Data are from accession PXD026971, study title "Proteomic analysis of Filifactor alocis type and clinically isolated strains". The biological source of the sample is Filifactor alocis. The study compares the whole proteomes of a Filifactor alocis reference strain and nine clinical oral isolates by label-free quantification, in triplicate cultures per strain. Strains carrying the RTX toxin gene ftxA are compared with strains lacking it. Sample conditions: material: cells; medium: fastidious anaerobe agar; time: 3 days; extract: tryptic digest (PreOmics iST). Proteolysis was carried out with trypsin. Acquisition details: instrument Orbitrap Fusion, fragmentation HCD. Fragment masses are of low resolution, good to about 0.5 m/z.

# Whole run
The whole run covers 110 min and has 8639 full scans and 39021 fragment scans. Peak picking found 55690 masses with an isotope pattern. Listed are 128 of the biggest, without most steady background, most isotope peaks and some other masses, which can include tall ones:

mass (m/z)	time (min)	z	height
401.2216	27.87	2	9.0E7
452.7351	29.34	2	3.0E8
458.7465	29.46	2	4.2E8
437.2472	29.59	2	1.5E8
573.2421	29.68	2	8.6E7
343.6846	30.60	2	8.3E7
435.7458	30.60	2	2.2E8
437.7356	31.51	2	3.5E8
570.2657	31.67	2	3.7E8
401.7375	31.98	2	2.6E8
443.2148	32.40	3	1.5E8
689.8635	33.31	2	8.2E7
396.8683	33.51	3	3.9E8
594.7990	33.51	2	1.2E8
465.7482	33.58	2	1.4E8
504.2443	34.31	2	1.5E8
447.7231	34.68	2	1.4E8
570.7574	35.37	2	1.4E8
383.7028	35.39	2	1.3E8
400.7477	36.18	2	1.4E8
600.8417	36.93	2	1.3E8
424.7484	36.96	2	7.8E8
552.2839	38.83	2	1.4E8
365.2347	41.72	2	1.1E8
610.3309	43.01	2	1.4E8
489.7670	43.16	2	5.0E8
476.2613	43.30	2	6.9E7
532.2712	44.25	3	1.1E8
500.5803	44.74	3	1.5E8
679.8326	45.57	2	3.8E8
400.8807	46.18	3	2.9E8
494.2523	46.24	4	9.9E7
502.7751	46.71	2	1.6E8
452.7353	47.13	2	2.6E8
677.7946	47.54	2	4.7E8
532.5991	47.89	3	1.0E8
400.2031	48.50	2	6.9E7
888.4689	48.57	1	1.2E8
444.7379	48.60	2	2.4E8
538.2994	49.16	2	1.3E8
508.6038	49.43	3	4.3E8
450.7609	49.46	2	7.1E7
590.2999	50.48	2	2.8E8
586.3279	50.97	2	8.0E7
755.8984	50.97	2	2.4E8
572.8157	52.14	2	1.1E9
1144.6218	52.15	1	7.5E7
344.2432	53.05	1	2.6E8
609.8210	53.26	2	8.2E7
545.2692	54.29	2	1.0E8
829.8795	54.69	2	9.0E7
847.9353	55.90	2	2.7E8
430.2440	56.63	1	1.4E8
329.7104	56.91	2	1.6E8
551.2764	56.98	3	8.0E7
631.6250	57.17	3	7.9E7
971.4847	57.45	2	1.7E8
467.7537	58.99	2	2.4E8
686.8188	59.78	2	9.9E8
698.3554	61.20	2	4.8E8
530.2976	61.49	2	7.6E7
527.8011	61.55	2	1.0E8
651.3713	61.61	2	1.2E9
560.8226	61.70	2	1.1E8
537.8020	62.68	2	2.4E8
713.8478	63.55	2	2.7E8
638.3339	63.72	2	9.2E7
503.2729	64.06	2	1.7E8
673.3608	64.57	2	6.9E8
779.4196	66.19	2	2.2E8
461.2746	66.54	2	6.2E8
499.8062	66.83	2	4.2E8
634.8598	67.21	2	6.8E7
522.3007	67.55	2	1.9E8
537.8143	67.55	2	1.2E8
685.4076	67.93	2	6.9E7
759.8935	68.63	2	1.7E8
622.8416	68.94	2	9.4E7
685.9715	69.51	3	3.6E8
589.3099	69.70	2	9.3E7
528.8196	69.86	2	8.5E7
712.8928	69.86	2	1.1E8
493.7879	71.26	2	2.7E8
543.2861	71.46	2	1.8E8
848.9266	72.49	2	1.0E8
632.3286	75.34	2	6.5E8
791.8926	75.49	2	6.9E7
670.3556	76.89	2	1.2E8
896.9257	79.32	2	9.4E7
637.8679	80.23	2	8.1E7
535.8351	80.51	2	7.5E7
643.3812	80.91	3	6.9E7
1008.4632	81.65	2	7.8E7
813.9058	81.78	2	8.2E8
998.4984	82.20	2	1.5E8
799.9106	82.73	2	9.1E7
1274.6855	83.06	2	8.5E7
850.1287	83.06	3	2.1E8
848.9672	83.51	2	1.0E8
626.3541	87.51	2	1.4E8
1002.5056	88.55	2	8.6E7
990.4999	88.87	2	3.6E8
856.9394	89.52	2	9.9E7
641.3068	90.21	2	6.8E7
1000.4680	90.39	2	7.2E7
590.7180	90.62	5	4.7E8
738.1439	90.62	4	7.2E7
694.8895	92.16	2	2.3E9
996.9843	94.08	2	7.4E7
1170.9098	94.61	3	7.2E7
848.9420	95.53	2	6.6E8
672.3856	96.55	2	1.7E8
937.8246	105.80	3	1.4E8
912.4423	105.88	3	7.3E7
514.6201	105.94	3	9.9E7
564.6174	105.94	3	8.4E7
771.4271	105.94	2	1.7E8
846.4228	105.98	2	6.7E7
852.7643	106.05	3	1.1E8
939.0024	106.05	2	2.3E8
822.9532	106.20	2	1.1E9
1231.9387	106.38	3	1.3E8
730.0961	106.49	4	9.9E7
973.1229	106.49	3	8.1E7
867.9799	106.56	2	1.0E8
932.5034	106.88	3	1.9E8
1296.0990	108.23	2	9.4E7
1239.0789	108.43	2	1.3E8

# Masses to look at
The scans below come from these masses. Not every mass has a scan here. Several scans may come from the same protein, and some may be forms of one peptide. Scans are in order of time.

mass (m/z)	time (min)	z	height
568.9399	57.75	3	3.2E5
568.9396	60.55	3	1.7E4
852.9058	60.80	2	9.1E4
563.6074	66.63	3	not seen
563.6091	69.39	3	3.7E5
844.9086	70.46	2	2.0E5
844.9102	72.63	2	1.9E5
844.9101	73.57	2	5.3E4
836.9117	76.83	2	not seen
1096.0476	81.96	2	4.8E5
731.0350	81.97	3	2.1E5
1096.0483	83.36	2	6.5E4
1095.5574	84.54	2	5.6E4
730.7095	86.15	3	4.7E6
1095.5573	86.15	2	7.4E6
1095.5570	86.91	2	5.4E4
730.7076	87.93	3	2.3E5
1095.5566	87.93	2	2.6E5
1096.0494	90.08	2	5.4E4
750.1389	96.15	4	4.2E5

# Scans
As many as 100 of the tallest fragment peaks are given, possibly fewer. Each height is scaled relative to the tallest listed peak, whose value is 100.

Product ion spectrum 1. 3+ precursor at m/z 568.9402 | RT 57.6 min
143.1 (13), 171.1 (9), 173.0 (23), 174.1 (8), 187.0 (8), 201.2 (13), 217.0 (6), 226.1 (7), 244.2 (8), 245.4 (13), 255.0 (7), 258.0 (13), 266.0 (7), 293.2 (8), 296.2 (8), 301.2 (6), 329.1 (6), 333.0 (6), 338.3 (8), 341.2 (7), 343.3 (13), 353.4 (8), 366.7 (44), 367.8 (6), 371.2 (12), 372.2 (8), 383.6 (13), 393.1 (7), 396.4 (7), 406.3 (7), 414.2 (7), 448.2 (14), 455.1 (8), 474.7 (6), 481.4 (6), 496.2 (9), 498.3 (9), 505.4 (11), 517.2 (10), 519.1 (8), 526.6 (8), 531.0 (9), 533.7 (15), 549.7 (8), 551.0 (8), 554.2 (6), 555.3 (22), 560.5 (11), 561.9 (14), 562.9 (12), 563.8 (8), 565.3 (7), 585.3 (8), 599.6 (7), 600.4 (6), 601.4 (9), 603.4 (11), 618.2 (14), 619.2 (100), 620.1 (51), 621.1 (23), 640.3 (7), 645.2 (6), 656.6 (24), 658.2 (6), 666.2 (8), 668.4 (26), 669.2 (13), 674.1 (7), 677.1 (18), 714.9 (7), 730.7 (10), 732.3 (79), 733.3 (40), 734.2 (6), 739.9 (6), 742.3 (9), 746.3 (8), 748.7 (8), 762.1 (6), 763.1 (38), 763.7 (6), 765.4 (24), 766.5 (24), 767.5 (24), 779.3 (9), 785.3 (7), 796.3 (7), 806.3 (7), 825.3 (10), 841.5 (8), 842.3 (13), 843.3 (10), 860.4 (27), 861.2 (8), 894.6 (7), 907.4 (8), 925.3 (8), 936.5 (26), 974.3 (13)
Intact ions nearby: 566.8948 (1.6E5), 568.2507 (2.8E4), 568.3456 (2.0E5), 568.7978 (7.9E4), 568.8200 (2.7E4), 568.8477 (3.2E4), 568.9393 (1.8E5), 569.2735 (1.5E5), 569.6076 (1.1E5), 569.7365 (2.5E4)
Peak annotations: y6 (619.2); y7 or b8 (732.3); y6+i (620.1); y7^2 or b8^2 (366.7); b10 (860.4); b6 (618.2); b4 (448.2); b2 (187.0); b10+i (861.2); b5 (519.1); y2 (244.2); y3-NH3 (341.2); y2-H2O (226.1); b7-NH3 (658.2)
Shortlist: {"DANM(ox)AVGGAGILGGM(ox)NPK": 0.99}
Source protein: Glutaconyl-CoA decarboxylase subunit alpha (gcdA, D6GTN3)

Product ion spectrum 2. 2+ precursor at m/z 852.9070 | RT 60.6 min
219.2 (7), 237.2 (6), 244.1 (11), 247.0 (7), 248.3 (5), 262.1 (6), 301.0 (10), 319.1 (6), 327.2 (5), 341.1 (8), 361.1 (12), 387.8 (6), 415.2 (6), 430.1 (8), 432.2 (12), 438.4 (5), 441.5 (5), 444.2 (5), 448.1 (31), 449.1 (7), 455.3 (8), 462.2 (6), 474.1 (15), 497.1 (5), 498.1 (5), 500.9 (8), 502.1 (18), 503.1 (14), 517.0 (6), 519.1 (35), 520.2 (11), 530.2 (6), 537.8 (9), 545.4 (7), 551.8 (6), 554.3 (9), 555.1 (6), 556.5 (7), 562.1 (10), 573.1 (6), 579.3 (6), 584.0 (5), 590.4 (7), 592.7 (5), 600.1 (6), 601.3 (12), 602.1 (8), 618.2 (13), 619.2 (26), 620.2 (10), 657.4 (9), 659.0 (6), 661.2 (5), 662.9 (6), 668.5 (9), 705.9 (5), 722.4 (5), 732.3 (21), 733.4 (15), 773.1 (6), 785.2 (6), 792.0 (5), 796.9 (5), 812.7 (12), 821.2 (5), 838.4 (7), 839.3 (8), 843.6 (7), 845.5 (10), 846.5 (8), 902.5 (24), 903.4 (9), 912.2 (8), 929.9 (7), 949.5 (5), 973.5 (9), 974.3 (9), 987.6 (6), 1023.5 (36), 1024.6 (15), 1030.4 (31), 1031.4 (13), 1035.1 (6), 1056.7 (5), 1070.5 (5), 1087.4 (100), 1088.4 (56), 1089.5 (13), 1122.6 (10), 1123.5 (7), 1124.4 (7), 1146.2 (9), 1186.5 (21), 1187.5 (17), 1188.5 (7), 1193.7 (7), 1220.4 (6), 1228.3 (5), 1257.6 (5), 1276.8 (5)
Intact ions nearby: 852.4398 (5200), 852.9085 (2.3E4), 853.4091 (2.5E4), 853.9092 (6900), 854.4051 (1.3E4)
Same neutral mass as scan 1, at another charge, but 3 min later. The peaks in common include that scan's b4, b5, b6, y2 and y6.
Peak annotations: y12 (1087.4); y12+i (1088.4); b5 (519.1); b4 (448.1); y11 (1030.4); y6 (619.2); y9 (902.5); y13 (1186.5); y7 or b8 (732.3); b5-NH3 (502.1); y13+i (1187.5); b6 (618.2); y11+i (1031.4); y2 (244.1); b5+i (520.2); y8 (845.5); y6+i (620.2); y5 (562.1); b3 (301.0); y9+i (903.4); y10 (973.5); y3-NH3 (341.1); b4-H2O (430.1); b4+i (449.1); b6-H2O (600.1); b9-H2O (785.2); y14 (1257.6); y12-NH3 (1070.5)
Shortlist: {"DANM(ox)AVGGAGILGGM(ox)NPK": 0.99}
Source protein: Glutaconyl-CoA decarboxylase subunit alpha (gcdA, D6GTN3)

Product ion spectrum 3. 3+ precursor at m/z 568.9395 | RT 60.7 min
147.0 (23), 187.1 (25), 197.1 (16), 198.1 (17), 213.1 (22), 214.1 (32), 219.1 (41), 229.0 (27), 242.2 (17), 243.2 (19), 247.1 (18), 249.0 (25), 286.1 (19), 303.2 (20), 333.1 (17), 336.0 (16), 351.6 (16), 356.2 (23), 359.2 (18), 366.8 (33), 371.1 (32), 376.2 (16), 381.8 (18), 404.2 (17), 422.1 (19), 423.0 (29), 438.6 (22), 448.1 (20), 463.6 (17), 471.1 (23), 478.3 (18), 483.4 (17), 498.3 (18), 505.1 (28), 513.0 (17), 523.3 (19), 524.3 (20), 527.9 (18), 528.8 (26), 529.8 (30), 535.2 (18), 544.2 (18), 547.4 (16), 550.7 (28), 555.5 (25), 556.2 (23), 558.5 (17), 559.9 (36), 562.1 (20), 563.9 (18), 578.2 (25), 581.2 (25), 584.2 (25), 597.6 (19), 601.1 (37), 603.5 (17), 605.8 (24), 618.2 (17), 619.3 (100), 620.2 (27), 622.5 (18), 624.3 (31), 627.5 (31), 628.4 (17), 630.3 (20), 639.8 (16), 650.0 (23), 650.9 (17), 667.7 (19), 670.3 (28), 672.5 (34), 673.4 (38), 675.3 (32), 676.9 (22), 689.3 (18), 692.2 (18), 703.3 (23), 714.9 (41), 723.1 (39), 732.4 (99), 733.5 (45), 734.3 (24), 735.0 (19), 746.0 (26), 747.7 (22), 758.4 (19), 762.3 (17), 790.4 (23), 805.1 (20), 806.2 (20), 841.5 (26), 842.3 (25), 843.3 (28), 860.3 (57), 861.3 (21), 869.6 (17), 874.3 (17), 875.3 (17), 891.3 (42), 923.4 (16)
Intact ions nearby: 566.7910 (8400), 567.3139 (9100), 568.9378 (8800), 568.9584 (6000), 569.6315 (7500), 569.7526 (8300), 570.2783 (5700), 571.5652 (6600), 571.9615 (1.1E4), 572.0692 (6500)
The same precursor as scan 1, but 3 min later. Recurring here: that scan's b2, b4, b6, b10 and y6.
Peak annotations: y6 (619.3); y7 (732.4); b10 (860.3); y7+i (733.5); y7^2 or b8^2 (366.8); b7 (675.3); y6+i (620.2); b2 (187.1); y1 (147.0); b10+i (861.3); b4 (448.1); b6 (618.2)
Shortlist: {"DANM(ox)AVGGAGILGGM(ox)NPK": 0.98}
Source protein: Glutaconyl-CoA decarboxylase subunit alpha (gcdA, D6GTN3)

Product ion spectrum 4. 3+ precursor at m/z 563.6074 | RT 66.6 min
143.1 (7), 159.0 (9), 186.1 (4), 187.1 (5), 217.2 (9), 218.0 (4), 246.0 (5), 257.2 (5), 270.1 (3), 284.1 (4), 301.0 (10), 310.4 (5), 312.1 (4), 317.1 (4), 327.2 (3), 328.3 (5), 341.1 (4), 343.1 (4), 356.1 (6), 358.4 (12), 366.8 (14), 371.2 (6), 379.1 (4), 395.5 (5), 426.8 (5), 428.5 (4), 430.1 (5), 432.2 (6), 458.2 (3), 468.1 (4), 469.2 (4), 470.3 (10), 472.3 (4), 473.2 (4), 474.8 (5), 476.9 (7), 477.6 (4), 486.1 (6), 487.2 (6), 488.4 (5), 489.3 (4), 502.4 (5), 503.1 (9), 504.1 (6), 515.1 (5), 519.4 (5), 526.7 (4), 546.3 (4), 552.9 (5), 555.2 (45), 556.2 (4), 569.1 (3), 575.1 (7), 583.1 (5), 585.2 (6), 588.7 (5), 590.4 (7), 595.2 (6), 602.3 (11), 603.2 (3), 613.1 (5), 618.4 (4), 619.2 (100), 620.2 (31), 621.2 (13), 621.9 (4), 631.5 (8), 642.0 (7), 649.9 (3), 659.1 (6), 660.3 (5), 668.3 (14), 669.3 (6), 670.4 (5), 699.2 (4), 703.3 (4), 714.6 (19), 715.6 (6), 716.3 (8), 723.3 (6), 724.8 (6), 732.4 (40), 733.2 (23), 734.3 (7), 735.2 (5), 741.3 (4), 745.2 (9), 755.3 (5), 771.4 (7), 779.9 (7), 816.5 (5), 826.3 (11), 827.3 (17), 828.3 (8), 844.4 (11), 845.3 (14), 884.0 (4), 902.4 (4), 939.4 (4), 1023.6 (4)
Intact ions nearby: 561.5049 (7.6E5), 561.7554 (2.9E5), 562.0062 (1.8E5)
Relative to scan 3, the neutral mass is about 16.00 Da lighter. Shared peaks include that scan's b2, y6 and y7. Moved by the same mass: that scan's b4 to 432.2, b6 to 602.3, b10 to 844.4.
Peak annotations: y6 (619.2); b13-H2O^2 (555.2); y7 (732.4); y6+i (620.2); y7+i (733.2); b10-NH3 or y8-H2O (827.3); y8 (845.3); y7^2 (366.8); y3 (358.4); b10 (844.4); b6 (602.3); b10-H2O (826.3); b3 (301.0); b11-H2O^2 (470.3); b5 (503.1); a2 (159.0); b8 (716.3); b4 (432.2); b2 (187.1); y9 (902.4); b6+i (603.2)
Shortlist: {"DANMAVGGAGILGGM(ox)NPK": 0.99}
Source protein: Glutaconyl-CoA decarboxylase subunit alpha (gcdA, D6GTN3)

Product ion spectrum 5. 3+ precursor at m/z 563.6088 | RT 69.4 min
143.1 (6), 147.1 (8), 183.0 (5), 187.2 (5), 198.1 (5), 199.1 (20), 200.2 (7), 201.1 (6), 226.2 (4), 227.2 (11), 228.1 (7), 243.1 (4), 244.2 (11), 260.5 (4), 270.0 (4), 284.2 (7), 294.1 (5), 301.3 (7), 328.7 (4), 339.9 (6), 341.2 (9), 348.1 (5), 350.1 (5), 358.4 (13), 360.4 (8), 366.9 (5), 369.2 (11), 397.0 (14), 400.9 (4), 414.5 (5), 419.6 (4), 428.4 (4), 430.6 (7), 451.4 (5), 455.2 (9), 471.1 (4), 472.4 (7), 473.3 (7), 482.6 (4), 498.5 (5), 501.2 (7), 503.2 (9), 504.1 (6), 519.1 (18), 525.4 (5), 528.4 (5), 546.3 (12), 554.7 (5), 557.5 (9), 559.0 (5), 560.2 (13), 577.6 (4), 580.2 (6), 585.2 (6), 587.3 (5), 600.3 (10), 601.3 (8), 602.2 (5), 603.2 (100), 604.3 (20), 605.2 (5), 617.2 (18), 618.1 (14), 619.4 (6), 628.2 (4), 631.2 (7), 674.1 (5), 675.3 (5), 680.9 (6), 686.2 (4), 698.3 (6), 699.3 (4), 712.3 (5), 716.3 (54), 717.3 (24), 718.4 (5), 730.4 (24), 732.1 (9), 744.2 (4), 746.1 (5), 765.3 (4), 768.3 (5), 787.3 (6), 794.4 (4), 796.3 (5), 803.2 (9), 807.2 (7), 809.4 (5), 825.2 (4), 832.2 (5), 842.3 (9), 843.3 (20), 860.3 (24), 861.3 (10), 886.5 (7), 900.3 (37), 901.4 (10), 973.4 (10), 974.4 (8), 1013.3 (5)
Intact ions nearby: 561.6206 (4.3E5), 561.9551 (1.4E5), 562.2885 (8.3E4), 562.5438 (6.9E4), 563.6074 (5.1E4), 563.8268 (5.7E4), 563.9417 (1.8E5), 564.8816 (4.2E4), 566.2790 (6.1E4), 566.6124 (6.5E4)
Compared with scan 3, this peptide measures about 15.99 Da lighter. Recurring here: that scan's b10 and y1. Shifted by that mass: that scan's y6 to 603.2, y7 to 716.3.
Peak annotations: y6 (603.2); y7 (716.3); y7+i (717.3); b10 (860.3); b10-NH3 (843.3); y6+i (604.3); b5 (519.1); y5 (546.3); y2 (244.2); b11 (973.4); b10+i (861.3); b9 (803.2); b10-H2O (842.3); y3-NH3 (341.2); p-H2O^3 (557.5); b11+i (974.4); y1 (147.1); b5-H2O (501.2); y9 (886.5); y17^2 (787.3)
Shortlist: {"DANM(ox)AVGGAGILGGMNPK": 0.99}
Source protein: Glutaconyl-CoA decarboxylase subunit alpha (gcdA, D6GTN3)

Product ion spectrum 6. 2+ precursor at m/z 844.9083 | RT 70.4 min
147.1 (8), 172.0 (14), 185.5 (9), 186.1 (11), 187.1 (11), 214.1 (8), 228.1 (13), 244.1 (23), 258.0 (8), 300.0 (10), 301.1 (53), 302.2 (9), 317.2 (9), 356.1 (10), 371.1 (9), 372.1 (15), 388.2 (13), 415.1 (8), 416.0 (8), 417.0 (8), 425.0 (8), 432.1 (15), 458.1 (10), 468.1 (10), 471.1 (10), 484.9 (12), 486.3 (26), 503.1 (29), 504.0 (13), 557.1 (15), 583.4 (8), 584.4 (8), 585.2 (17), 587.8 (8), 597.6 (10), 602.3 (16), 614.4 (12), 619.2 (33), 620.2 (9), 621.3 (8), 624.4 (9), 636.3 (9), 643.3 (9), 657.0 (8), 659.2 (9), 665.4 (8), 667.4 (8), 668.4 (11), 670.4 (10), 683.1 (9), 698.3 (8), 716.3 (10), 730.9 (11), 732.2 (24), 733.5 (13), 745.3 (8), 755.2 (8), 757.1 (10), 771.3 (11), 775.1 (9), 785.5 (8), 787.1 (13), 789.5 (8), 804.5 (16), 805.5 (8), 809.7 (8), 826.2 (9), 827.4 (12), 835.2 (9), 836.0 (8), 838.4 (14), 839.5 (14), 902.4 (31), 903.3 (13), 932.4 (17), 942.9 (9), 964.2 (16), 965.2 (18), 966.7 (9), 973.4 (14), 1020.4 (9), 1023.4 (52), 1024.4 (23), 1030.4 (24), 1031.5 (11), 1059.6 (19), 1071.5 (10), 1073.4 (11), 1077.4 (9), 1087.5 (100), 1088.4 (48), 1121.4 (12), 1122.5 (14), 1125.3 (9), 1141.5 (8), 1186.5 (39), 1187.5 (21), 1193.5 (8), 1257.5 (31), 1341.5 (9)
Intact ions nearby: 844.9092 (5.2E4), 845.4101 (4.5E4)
The same neutral mass as scan 4, in a different charge state, but 4 min later. Shared peaks include scan 4's b2, b3, b4, b5, b8, y6, y7 and y9.
Peak annotations: y12 (1087.5); b3 (301.1); y12+i (1088.4); y13 (1186.5); y6 (619.2); y14 (1257.5); y9 (902.4); b5 (503.1); y11 (1030.4); y7 (732.2); y2 (244.1); y13+i (1187.5); b6-NH3 (585.2); b4 (432.1); y10 (973.4); y9+i (903.3); y8-H2O (827.4); y11+i (1031.5); b2 (187.1); b8 (716.3); b10-H2O (826.2); y6+i (620.2); b7 (659.2); b4-NH3 (415.1); y1 (147.1)
Shortlist: {"DANMAVGGAGILGGM(ox)NPK": 0.99}
Source protein: Glutaconyl-CoA decarboxylase subunit alpha (gcdA, D6GTN3)

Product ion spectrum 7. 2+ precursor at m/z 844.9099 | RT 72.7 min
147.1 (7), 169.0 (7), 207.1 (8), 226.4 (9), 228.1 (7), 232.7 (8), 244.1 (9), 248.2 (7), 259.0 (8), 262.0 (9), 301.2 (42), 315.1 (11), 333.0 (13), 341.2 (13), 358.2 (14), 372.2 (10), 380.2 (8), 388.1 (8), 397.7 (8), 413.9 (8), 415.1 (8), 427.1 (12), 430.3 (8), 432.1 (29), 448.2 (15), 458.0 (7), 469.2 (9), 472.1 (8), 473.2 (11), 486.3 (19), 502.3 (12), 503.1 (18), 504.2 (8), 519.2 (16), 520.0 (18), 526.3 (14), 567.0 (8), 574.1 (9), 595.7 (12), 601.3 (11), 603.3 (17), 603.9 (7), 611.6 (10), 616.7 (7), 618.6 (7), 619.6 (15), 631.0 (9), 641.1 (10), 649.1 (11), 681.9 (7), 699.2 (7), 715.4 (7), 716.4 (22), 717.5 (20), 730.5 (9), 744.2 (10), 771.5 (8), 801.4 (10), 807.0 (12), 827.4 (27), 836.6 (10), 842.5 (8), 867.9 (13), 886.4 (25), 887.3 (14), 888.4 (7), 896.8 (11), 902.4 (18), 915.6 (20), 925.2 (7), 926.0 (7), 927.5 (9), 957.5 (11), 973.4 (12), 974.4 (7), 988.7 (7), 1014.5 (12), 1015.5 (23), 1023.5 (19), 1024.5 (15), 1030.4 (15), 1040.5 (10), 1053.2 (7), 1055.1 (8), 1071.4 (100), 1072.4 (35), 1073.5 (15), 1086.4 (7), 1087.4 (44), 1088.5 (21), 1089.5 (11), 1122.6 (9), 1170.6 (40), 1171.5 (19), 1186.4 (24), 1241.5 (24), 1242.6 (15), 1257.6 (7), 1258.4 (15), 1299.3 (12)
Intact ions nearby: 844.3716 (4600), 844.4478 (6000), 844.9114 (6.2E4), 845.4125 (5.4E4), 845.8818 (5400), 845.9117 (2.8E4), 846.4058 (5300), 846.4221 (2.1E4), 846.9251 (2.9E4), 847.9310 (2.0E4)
Same neutral mass as scan 5, at another charge, but 3 min later. The peaks in common include that scan's b5, b11, y1, y2, y6, y7 and y9.
Peak annotations: y12 (1071.4); b3 (301.2); y13 (1170.6); y12+i (1072.4); y9 (886.4); y14 (1241.5); y7 (716.4); y13+i (1171.5); y6 (603.3); b5 (519.2); b4 (448.2); y14+i (1242.6); y3 (358.2); y9+i (887.3); y3-NH3 (341.2); y11 (1014.5); b11 (973.4); b6-NH3 (601.3); y10 (957.5); y2 (244.1); b4-H2O (430.3); b8-NH3 (715.4); b11+i (974.4); b12 (1086.4); y7-NH3 (699.2); y1 (147.1); b2-H2O (169.0)
Shortlist: {"DANM(ox)AVGGAGILGGMNPK": 0.65, "DANMAVGGAGILGGM(ox)NPK": 0.35}
Localization is not certain.
Source protein: Glutaconyl-CoA decarboxylase subunit alpha (gcdA, D6GTN3)

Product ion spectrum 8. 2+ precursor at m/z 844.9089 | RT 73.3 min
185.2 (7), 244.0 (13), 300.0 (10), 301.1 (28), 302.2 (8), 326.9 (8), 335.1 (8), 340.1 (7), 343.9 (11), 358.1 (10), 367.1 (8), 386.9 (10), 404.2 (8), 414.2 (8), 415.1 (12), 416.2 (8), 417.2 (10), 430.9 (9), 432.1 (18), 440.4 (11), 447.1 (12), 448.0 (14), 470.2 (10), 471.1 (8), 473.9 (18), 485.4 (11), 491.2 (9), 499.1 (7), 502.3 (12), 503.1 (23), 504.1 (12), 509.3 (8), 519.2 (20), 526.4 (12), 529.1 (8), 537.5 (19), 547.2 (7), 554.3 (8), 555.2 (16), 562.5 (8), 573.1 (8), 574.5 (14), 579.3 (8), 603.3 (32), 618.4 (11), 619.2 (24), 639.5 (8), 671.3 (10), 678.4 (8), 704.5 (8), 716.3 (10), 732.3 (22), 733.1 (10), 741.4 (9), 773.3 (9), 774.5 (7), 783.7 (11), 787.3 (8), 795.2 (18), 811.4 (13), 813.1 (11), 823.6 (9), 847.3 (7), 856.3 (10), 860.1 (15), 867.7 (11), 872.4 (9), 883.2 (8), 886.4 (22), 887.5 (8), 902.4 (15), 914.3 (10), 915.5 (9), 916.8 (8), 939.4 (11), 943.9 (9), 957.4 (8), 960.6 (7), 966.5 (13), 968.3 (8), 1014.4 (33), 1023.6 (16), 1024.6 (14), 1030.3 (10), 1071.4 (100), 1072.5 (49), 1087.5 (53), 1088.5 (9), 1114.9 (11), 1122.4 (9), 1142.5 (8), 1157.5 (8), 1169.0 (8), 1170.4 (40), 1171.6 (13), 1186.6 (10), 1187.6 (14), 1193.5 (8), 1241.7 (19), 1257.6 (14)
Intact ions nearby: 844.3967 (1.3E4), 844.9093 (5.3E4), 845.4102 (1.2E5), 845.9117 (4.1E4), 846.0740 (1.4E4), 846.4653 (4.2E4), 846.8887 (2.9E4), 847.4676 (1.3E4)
The same precursor as scan 6, but 3 min later. The peaks in common include that scan's b8, y2, y6, y7, y9, y12, y13 and y14.
Peak annotations: y12 (1087.5); b3 (301.1); y6 (619.2); b5 (503.1); y7 (732.3); b4 (432.1); y9 (902.4); y14 (1257.6); y2 (244.0); b4-NH3 (415.1); b11-H2O (939.4); b8 (716.3); y3 (358.1); y13 (1186.6); y12+i (1088.5); a4 (404.2); b9 (787.3); b11 (957.4); b4-H2O (414.2); y3-H2O (340.1)
Shortlist: {"DANMAVGGAGILGGM(ox)NPK": 0.95}
Source protein: Glutaconyl-CoA decarboxylase subunit alpha (gcdA, D6GTN3)

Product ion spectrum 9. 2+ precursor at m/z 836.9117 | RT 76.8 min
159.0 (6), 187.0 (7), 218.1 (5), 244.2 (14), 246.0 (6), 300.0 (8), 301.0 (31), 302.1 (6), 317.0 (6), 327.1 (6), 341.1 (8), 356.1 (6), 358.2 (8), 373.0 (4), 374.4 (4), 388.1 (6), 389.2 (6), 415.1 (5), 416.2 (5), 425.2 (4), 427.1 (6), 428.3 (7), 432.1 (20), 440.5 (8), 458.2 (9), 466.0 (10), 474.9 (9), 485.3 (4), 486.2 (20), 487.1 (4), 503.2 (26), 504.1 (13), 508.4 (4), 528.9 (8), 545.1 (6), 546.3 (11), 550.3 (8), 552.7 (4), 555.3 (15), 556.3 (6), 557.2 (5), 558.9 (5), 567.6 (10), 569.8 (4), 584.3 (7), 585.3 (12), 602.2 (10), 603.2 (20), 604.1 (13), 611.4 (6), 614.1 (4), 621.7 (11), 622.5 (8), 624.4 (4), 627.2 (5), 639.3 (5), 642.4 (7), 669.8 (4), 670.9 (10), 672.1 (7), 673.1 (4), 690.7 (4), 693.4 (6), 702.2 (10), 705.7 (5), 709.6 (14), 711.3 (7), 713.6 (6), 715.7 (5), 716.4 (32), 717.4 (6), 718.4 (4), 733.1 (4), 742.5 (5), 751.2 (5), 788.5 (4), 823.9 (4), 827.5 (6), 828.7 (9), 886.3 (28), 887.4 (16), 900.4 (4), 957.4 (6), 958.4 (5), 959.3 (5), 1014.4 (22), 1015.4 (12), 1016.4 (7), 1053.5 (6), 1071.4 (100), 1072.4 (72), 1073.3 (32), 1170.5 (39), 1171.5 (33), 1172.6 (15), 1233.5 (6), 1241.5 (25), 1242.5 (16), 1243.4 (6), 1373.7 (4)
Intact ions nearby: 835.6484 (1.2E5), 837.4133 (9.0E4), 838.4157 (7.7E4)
Against scan 4, the neutral mass is about 15.99 Da lighter. The peaks in common include scan 4's b2, b3, b4, b5, b6 and y3. Moved by the same mass: scan 4's y6 to 603.2, y7 to 716.4, y9 to 886.3.
Peak annotations: y12 (1071.4); y12+i (1072.4); y13 (1170.5); y13+i (1171.5); y7 (716.4); b3 (301.0); y9 (886.3); b5 (503.2); y14 (1241.5); y11 (1014.4); y6 (603.2); b4 (432.1); b5-NH3 (486.2); y14+i (1242.5); y9+i (887.4); y2 (244.2); y11+i (1015.4); b6-NH3 or y6-H2O (585.3); y5 (546.3); y14^2 (621.7); b6 (602.2); p-NH3^2 (828.7); y3 (358.2); y3-NH3 (341.1); b2 (187.0); b6-H2O (584.3); a2 (159.0); y7+i (717.4); b4-NH3 (415.1); b5-NH3+i (487.1)
Shortlist: {"DANMAVGGAGILGGMNPK": 0.99}
Source protein: Glutaconyl-CoA decarboxylase subunit alpha (gcdA, D6GTN3)

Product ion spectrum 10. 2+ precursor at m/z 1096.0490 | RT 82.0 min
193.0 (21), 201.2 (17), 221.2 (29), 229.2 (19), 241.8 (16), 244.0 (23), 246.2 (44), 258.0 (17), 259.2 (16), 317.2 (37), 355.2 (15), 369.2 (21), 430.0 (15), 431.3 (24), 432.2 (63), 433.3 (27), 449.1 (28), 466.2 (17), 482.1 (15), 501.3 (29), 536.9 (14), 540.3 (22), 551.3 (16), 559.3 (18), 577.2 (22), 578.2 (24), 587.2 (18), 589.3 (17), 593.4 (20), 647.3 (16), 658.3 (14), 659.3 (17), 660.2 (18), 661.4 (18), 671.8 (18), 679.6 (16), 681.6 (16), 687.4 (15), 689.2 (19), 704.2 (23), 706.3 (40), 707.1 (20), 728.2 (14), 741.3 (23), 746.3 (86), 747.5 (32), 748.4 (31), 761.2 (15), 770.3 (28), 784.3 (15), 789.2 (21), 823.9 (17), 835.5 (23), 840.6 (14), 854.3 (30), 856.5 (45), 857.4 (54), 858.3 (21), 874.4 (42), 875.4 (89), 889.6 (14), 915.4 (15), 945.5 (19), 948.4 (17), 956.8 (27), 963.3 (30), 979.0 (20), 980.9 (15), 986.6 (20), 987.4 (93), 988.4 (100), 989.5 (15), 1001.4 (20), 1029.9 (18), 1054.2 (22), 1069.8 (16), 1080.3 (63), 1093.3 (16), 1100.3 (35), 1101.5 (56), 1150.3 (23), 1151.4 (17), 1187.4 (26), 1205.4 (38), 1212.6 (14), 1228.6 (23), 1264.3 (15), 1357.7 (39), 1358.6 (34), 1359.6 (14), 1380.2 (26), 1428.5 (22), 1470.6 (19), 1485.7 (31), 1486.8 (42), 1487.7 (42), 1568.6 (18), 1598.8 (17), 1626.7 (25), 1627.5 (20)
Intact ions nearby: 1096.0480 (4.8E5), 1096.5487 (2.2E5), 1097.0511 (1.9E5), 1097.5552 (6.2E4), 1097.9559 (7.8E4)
Peak annotations: y9 (987.4); y7 (746.3); y4 (432.2); y8-NH3 (857.4); y2 (246.2); y8 (874.4); b6 (706.3); y12 (1357.7); y3 (317.2); y12+i (1358.6); y7+i (747.5); y14 (1485.7); b9 (963.3); b4 (449.1); b11-NH3 (1187.4); y11 (1228.6); b5 (577.2); a2 (193.0); y8-NH3+i (858.3); b6+i (707.1); b6-NH3 (689.2); b5-H2O (559.3); y6 (659.3)
Shortlist: {"GYIDQEGAEQIIQSNLN(deam)AVK": 0.85, "GYIDQEGAEQIIQSN(deam)LNAVK": 0.10}
Localization is not certain.
Source protein: Glutaconyl-CoA decarboxylase subunit alpha (gcdA, D6GTN3)

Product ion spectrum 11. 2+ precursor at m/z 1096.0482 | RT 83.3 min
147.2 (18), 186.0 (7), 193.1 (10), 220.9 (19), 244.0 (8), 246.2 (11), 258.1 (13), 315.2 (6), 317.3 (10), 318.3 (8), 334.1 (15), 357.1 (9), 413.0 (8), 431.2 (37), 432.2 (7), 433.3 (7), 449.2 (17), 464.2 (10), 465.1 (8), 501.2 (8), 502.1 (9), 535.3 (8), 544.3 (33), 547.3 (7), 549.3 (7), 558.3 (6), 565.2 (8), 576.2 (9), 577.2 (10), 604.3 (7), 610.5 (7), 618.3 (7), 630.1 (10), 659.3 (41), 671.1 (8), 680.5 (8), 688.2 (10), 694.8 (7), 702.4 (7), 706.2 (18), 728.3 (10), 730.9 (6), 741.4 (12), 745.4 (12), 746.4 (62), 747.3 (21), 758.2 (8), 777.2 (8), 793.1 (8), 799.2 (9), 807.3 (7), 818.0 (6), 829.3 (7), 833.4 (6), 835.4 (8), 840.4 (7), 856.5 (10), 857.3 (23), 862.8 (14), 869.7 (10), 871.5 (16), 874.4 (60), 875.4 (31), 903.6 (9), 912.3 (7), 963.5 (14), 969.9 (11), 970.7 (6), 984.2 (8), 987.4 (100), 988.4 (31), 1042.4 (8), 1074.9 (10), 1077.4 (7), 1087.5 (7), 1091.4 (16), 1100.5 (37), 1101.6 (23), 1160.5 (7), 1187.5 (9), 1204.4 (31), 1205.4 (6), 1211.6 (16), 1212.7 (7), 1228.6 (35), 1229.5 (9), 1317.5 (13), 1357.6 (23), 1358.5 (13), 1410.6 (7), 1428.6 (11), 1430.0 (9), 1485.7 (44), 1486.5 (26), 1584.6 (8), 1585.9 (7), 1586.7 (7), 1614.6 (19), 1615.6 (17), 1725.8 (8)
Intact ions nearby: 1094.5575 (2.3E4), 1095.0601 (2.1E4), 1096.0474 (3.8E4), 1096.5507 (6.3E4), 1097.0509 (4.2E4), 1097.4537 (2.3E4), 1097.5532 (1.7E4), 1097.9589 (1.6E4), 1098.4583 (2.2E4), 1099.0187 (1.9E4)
The same precursor as scan 10. A modification may sit on another residue here, which would move the fragments between the two sites. The peaks in common include scan 10's y3, y6, y7, y8, y9, y11, y12 and y14.
Peak annotations: y9 (987.4); y7 (746.4); y8 (874.4); y14 (1485.7); y6 (659.3); y10 (1100.5); y4 (431.2); y11 (1228.6); y5 (544.3); y8+i (875.4); b11 (1204.4); y9+i (988.4); y14+i (1486.5); y8-NH3 (857.3); y10+i (1101.6); y12 (1357.6); y7+i (747.3); y15 (1614.6); b2 (220.9); y1 (147.2); b6 (706.2); b4 (449.2); y15+i (1615.6); b10 (1091.4); y11-NH3 (1211.6); b3 (334.1); b9 (963.5); y12+i (1358.5); b12 (1317.5); b7-H2O (745.4); y2 (246.2); y13 (1428.6); a2 (193.1); y3 (317.3); y7-H2O (728.3); b6-H2O (688.2); b5 (577.2); b11-NH3 (1187.5); y11+i (1229.5); y16-NH3 (1725.8); y4-H2O (413.0); a5 (549.3); y11-NH3+i (1212.7); y4+i (432.2); y13-H2O (1410.6); b11+i (1205.4)
Shortlist: {"GYIDQEGAEQIIQSN(deam)LNAVK": 0.98}
Source protein: Glutaconyl-CoA decarboxylase subunit alpha (gcdA, D6GTN3)

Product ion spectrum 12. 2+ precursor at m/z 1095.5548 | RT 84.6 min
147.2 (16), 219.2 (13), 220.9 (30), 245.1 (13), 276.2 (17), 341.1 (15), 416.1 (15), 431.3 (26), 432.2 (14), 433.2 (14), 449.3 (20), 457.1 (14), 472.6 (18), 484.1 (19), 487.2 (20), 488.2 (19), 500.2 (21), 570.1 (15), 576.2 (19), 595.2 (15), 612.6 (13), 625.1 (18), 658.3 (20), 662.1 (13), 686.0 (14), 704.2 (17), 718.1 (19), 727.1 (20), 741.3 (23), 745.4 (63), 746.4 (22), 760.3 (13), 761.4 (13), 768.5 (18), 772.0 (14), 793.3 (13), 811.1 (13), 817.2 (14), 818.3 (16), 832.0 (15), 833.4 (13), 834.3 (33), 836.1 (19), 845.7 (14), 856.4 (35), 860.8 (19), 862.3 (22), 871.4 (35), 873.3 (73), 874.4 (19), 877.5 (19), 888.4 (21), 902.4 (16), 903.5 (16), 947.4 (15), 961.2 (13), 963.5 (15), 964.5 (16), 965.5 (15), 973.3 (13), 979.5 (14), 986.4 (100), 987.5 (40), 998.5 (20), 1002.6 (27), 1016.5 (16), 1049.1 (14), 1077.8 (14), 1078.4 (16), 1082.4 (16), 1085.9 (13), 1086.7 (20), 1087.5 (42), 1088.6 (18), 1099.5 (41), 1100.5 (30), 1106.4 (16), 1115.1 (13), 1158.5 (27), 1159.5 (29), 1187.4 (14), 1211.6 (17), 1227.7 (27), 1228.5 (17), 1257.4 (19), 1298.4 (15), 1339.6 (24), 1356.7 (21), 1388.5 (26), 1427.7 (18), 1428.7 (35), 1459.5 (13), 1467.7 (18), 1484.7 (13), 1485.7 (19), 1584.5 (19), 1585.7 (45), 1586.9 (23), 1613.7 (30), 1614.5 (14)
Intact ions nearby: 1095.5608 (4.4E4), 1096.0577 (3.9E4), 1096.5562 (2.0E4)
Against scan 11, the neutral mass is about 0.99 Da lighter. Shared peaks include scan 11's b2, b4, b9, y1 and y4.
Peak annotations: y9 (986.4); y8 (873.3); y7 (745.4); p-NH3^2 (1087.5); y10 (1099.5); y9+i (987.5); y8-NH3 (856.4); y16^2 (871.4); b8 (834.3); y15 (1613.7); b2 (220.9); y10+i (1100.5); y11 (1227.7); y4 (431.3); y12-NH3 (1339.6); y7+i (746.4); y12 (1356.7); p-H2O^2 (1086.7); y6 (658.3); b4 (449.3); y8+i (874.4); y13 (1427.7); y14-NH3 (1467.7); y11+i (1228.5); y1 (147.2); b9 (963.5); b8-NH3 (817.2); y15+i (1614.5); b11-NH3 (1187.4); y14 (1484.7)
Shortlist: {"GYIDQEGAEQIIQSNLNAVK": 0.99}
Source protein: Glutaconyl-CoA decarboxylase subunit alpha (gcdA, D6GTN3)

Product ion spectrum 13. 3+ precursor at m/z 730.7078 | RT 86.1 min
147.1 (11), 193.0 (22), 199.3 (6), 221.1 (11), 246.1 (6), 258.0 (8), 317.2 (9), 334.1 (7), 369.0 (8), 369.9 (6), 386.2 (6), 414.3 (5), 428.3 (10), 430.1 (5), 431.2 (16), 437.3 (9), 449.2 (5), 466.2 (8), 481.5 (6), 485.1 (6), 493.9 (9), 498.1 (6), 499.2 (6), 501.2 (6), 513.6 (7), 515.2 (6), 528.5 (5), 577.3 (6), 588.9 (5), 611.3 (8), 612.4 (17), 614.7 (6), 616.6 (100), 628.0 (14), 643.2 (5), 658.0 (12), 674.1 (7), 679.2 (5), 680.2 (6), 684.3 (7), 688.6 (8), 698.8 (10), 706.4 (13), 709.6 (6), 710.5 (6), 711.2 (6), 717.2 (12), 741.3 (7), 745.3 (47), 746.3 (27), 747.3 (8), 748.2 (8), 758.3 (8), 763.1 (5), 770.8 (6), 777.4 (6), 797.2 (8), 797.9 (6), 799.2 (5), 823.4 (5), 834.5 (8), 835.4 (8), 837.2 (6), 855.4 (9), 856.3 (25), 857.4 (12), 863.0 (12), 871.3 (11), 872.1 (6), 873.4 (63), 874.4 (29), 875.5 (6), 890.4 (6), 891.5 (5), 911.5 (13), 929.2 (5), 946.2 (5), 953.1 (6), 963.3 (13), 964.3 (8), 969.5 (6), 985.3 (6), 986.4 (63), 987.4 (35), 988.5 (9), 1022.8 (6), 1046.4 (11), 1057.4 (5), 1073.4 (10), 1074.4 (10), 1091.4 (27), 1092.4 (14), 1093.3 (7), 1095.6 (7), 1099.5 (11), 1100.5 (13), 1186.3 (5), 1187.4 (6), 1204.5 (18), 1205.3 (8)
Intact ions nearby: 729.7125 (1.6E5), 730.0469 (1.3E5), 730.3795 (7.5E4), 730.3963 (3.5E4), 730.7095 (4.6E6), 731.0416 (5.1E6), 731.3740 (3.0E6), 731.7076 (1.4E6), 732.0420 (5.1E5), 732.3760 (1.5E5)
The same neutral mass as scan 12, in a different charge state, but 2 min later. Recurring here: that scan's b4, b9, y1, y4, y7, y8, y9 and y10.
Peak annotations: y9 (986.4); y8 (873.4); y7 (745.3); y9+i (987.4); y8+i (874.4); b10 (1091.4); y7+i (746.3); y8-NH3 (856.3); a2 (193.0); b11 (1204.5); y4 (431.2); b10+i (1092.4); b9 (963.3); y8-NH3+i (857.4); b2 (221.1); y10 (1099.5); y16^2 or b16-H2O^2 (871.3); y1 (147.1); b10-H2O (1073.4); y8^2 (437.3); y8-H2O (855.4); y9^2 (493.9); y3 (317.2); b9+i (964.3); b11+i (1205.3); b3 (334.1); b5 (577.3); b11-NH3 (1187.4); y2 (246.1); b4 (449.2)
Shortlist: {"GYIDQEGAEQIIQSNLNAVK": 0.99}
Source protein: Glutaconyl-CoA decarboxylase subunit alpha (gcdA, D6GTN3)

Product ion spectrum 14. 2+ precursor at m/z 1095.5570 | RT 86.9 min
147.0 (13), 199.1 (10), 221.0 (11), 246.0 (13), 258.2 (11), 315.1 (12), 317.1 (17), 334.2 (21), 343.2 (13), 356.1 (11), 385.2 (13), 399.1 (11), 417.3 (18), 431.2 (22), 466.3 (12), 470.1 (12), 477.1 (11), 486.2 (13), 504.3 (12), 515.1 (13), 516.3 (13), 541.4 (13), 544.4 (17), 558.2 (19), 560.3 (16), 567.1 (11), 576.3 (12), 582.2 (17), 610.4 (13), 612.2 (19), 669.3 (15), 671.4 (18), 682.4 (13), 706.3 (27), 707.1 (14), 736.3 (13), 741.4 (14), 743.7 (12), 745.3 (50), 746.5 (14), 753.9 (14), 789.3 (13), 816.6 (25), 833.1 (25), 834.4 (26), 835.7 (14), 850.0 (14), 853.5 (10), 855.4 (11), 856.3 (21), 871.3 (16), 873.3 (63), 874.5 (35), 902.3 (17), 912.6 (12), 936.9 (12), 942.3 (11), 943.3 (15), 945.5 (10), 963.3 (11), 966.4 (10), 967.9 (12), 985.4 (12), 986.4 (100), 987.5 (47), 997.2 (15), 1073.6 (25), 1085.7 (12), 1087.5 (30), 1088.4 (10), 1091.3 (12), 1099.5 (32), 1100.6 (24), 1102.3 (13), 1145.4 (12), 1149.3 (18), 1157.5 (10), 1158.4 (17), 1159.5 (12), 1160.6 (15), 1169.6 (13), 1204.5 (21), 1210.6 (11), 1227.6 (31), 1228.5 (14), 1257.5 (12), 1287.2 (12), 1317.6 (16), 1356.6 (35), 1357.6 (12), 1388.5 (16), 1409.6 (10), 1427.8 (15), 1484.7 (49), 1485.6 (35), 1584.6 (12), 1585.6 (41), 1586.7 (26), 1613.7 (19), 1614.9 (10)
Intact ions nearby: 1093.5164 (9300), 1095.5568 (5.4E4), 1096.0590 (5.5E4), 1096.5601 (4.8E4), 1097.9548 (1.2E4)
The same neutral mass as scan 13, at another charge. Shared peaks include that scan's y1, y2, y3, y4, y7, y8, y9 and y10.
Peak annotations: y9 (986.4); y8 (873.3); y7 (745.3); y14 (1484.7); y9+i (987.5); y12 (1356.6); y8+i (874.5); y14+i (1485.6); y10 (1099.5); y11 (1227.6); p-NH3^2 (1087.5); b6 (706.3); b8 (834.4); y10+i (1100.6); y4 (431.2); b3 (334.2); b11 (1204.5); y15 (1613.7); y3 (317.1); y5 (544.4); b12 (1317.6); y13 (1427.8); y11+i (1228.5); b6+i (707.1); y7+i (746.5); y2 (246.0); y1 (147.0); y12+i (1357.6); y18^2 (985.4); b10 (1091.3); b9 (963.3); b2 (221.0); y8-H2O (855.4); y11-NH3 (1210.6)
Shortlist: {"GYIDQEGAEQIIQSNLNAVK": 0.99}
Source protein: Glutaconyl-CoA decarboxylase subunit alpha (gcdA, D6GTN3)

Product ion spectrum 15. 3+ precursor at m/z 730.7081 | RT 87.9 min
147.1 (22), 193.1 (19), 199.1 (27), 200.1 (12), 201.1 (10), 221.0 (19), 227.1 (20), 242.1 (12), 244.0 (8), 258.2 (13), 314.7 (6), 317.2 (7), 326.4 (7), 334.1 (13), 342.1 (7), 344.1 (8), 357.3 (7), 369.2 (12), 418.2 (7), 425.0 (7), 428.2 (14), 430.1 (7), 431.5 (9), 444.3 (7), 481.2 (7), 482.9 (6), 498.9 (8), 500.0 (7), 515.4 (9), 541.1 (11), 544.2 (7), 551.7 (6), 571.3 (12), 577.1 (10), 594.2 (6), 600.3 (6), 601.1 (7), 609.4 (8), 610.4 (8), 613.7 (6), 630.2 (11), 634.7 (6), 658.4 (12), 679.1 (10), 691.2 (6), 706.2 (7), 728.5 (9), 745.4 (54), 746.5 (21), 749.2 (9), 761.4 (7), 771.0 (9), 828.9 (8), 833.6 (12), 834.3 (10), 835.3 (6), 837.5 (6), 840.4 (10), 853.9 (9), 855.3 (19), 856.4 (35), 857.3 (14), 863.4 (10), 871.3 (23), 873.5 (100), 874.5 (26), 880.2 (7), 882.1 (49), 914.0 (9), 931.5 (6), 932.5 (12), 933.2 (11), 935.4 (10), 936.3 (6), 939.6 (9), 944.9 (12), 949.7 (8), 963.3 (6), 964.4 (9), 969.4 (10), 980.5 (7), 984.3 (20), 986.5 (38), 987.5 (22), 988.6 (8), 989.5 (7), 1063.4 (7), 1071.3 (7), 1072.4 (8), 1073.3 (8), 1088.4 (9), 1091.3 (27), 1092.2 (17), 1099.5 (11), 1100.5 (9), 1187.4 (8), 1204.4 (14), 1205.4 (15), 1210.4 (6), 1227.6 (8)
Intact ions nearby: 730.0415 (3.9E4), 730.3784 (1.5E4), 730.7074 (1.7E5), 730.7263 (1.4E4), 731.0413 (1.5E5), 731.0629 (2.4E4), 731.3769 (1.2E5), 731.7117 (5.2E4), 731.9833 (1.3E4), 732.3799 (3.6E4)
Same precursor as scan 13, but 2 min later. The peaks in common include that scan's b9, b11, y1, y3, y7, y8, y9 and y10.
Peak annotations: y8 (873.5); y7 (745.4); y9 (986.5); y8-NH3 (856.4); y8+i (874.5); y16^2 or b16-H2O^2 (871.3); y9+i (987.5); y1 (147.1); y7+i (746.5); a2 (193.1); b2 (221.0); y8-NH3+i (857.3); b11 (1204.4); b3 (334.1); y6 (658.4); y10 (1099.5); a9 (935.4); y12^2 (679.1); y9-NH3 (969.4); y10+i (1100.5); y11 (1227.6); b6 (706.2); y5 (544.2); y3 (317.2); b9 (963.3)
Shortlist: {"GYIDQEGAEQIIQSNLNAVK": 0.99}
Source protein: Glutaconyl-CoA decarboxylase subunit alpha (gcdA, D6GTN3)

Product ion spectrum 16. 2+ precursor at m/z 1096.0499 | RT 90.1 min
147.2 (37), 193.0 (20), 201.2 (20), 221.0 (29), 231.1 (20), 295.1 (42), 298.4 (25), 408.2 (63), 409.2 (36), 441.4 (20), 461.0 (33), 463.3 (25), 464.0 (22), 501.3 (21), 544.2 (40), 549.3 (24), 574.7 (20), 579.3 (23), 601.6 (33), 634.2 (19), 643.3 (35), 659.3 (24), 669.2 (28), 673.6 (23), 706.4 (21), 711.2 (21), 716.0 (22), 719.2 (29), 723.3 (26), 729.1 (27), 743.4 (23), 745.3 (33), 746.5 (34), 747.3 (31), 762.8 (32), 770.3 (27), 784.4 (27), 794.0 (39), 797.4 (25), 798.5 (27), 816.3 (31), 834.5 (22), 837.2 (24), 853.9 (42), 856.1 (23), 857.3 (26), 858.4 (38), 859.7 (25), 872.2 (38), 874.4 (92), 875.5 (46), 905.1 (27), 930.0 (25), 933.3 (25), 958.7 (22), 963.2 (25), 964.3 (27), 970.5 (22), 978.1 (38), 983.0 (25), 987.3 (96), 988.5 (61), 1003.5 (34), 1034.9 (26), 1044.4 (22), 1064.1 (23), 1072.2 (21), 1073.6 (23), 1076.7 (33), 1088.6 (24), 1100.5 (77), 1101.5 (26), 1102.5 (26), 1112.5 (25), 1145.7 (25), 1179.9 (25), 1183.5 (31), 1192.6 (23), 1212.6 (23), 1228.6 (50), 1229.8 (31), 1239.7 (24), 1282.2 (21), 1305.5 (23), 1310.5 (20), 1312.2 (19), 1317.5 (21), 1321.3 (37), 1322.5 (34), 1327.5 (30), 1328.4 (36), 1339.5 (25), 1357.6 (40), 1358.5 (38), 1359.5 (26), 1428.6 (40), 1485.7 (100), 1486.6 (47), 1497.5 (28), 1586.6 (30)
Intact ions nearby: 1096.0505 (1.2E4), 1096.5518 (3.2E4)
The same precursor as scan 10, but 8 min later. A modification may sit on another residue here, which would move the fragments between the two sites. The peaks in common include that scan's b9, y6, y7, y8, y11, y12 and y14.
Peak annotations: y14 (1485.7); y8 (874.4); y10 (1100.5); y11 (1228.6); y14+i (1486.6); y8+i (875.5); y5 (544.2); y12 (1357.6); y13 (1428.6); y12+i (1358.5); y1 (147.2); y7 (746.5); b7-H2O (745.3); b8-H2O (816.3); b2 (221.0); y10+i (1101.5); b9 (963.2); y6 (659.3); y14^2 (743.4); b12 (1317.5); a2 (193.0)
Shortlist: {"GYIDQEGAEQIIQSN(deam)LNAVK": 0.90, "GYIDQEGAEQIIQSNLN(deam)AVK": 0.05}
Localization is not certain.
Source protein: Glutaconyl-CoA decarboxylase subunit alpha (gcdA, D6GTN3)

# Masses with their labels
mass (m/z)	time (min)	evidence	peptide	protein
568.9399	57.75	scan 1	DANM(ox)AVGGAGILGGM(ox)NPK	gcdA
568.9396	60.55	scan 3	DANM(ox)AVGGAGILGGM(ox)NPK	gcdA
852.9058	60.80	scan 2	DANM(ox)AVGGAGILGGM(ox)NPK	gcdA
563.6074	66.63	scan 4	DANMAVGGAGILGGM(ox)NPK	gcdA
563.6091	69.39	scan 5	DANM(ox)AVGGAGILGGMNPK	gcdA
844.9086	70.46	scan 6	DANMAVGGAGILGGM(ox)NPK	gcdA
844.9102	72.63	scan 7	DANM(ox)AVGGAGILGGMNPK (site uncertain)	gcdA
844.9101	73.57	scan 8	DANMAVGGAGILGGM(ox)NPK	gcdA
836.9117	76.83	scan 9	DANMAVGGAGILGGMNPK	gcdA
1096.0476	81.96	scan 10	GYIDQEGAEQIIQSNLN(deam)AVK (site uncertain)	gcdA
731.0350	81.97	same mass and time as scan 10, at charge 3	GYIDQEGAEQIIQSNLN(deam)AVK (site uncertain)	gcdA
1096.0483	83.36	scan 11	GYIDQEGAEQIIQSN(deam)LNAVK	gcdA
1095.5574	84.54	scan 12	GYIDQEGAEQIIQSNLNAVK	gcdA
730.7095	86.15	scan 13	GYIDQEGAEQIIQSNLNAVK	gcdA
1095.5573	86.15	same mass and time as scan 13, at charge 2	GYIDQEGAEQIIQSNLNAVK	gcdA
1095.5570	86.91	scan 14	GYIDQEGAEQIIQSNLNAVK	gcdA
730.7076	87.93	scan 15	GYIDQEGAEQIIQSNLNAVK	gcdA
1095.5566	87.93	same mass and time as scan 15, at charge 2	GYIDQEGAEQIIQSNLNAVK	gcdA
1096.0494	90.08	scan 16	GYIDQEGAEQIIQSN(deam)LNAVK (site uncertain)	gcdA
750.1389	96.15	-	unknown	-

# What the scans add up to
- Scans 1, 2, 3, 4, 5, 6, 7, 8, 9, 10, 11, 12, 13, 14, 15 and 16: 2 peptides of Glutaconyl-CoA decarboxylase subunit alpha (gcdA, D6GTN3). These scans cover residues 211-248 of its 585 residues.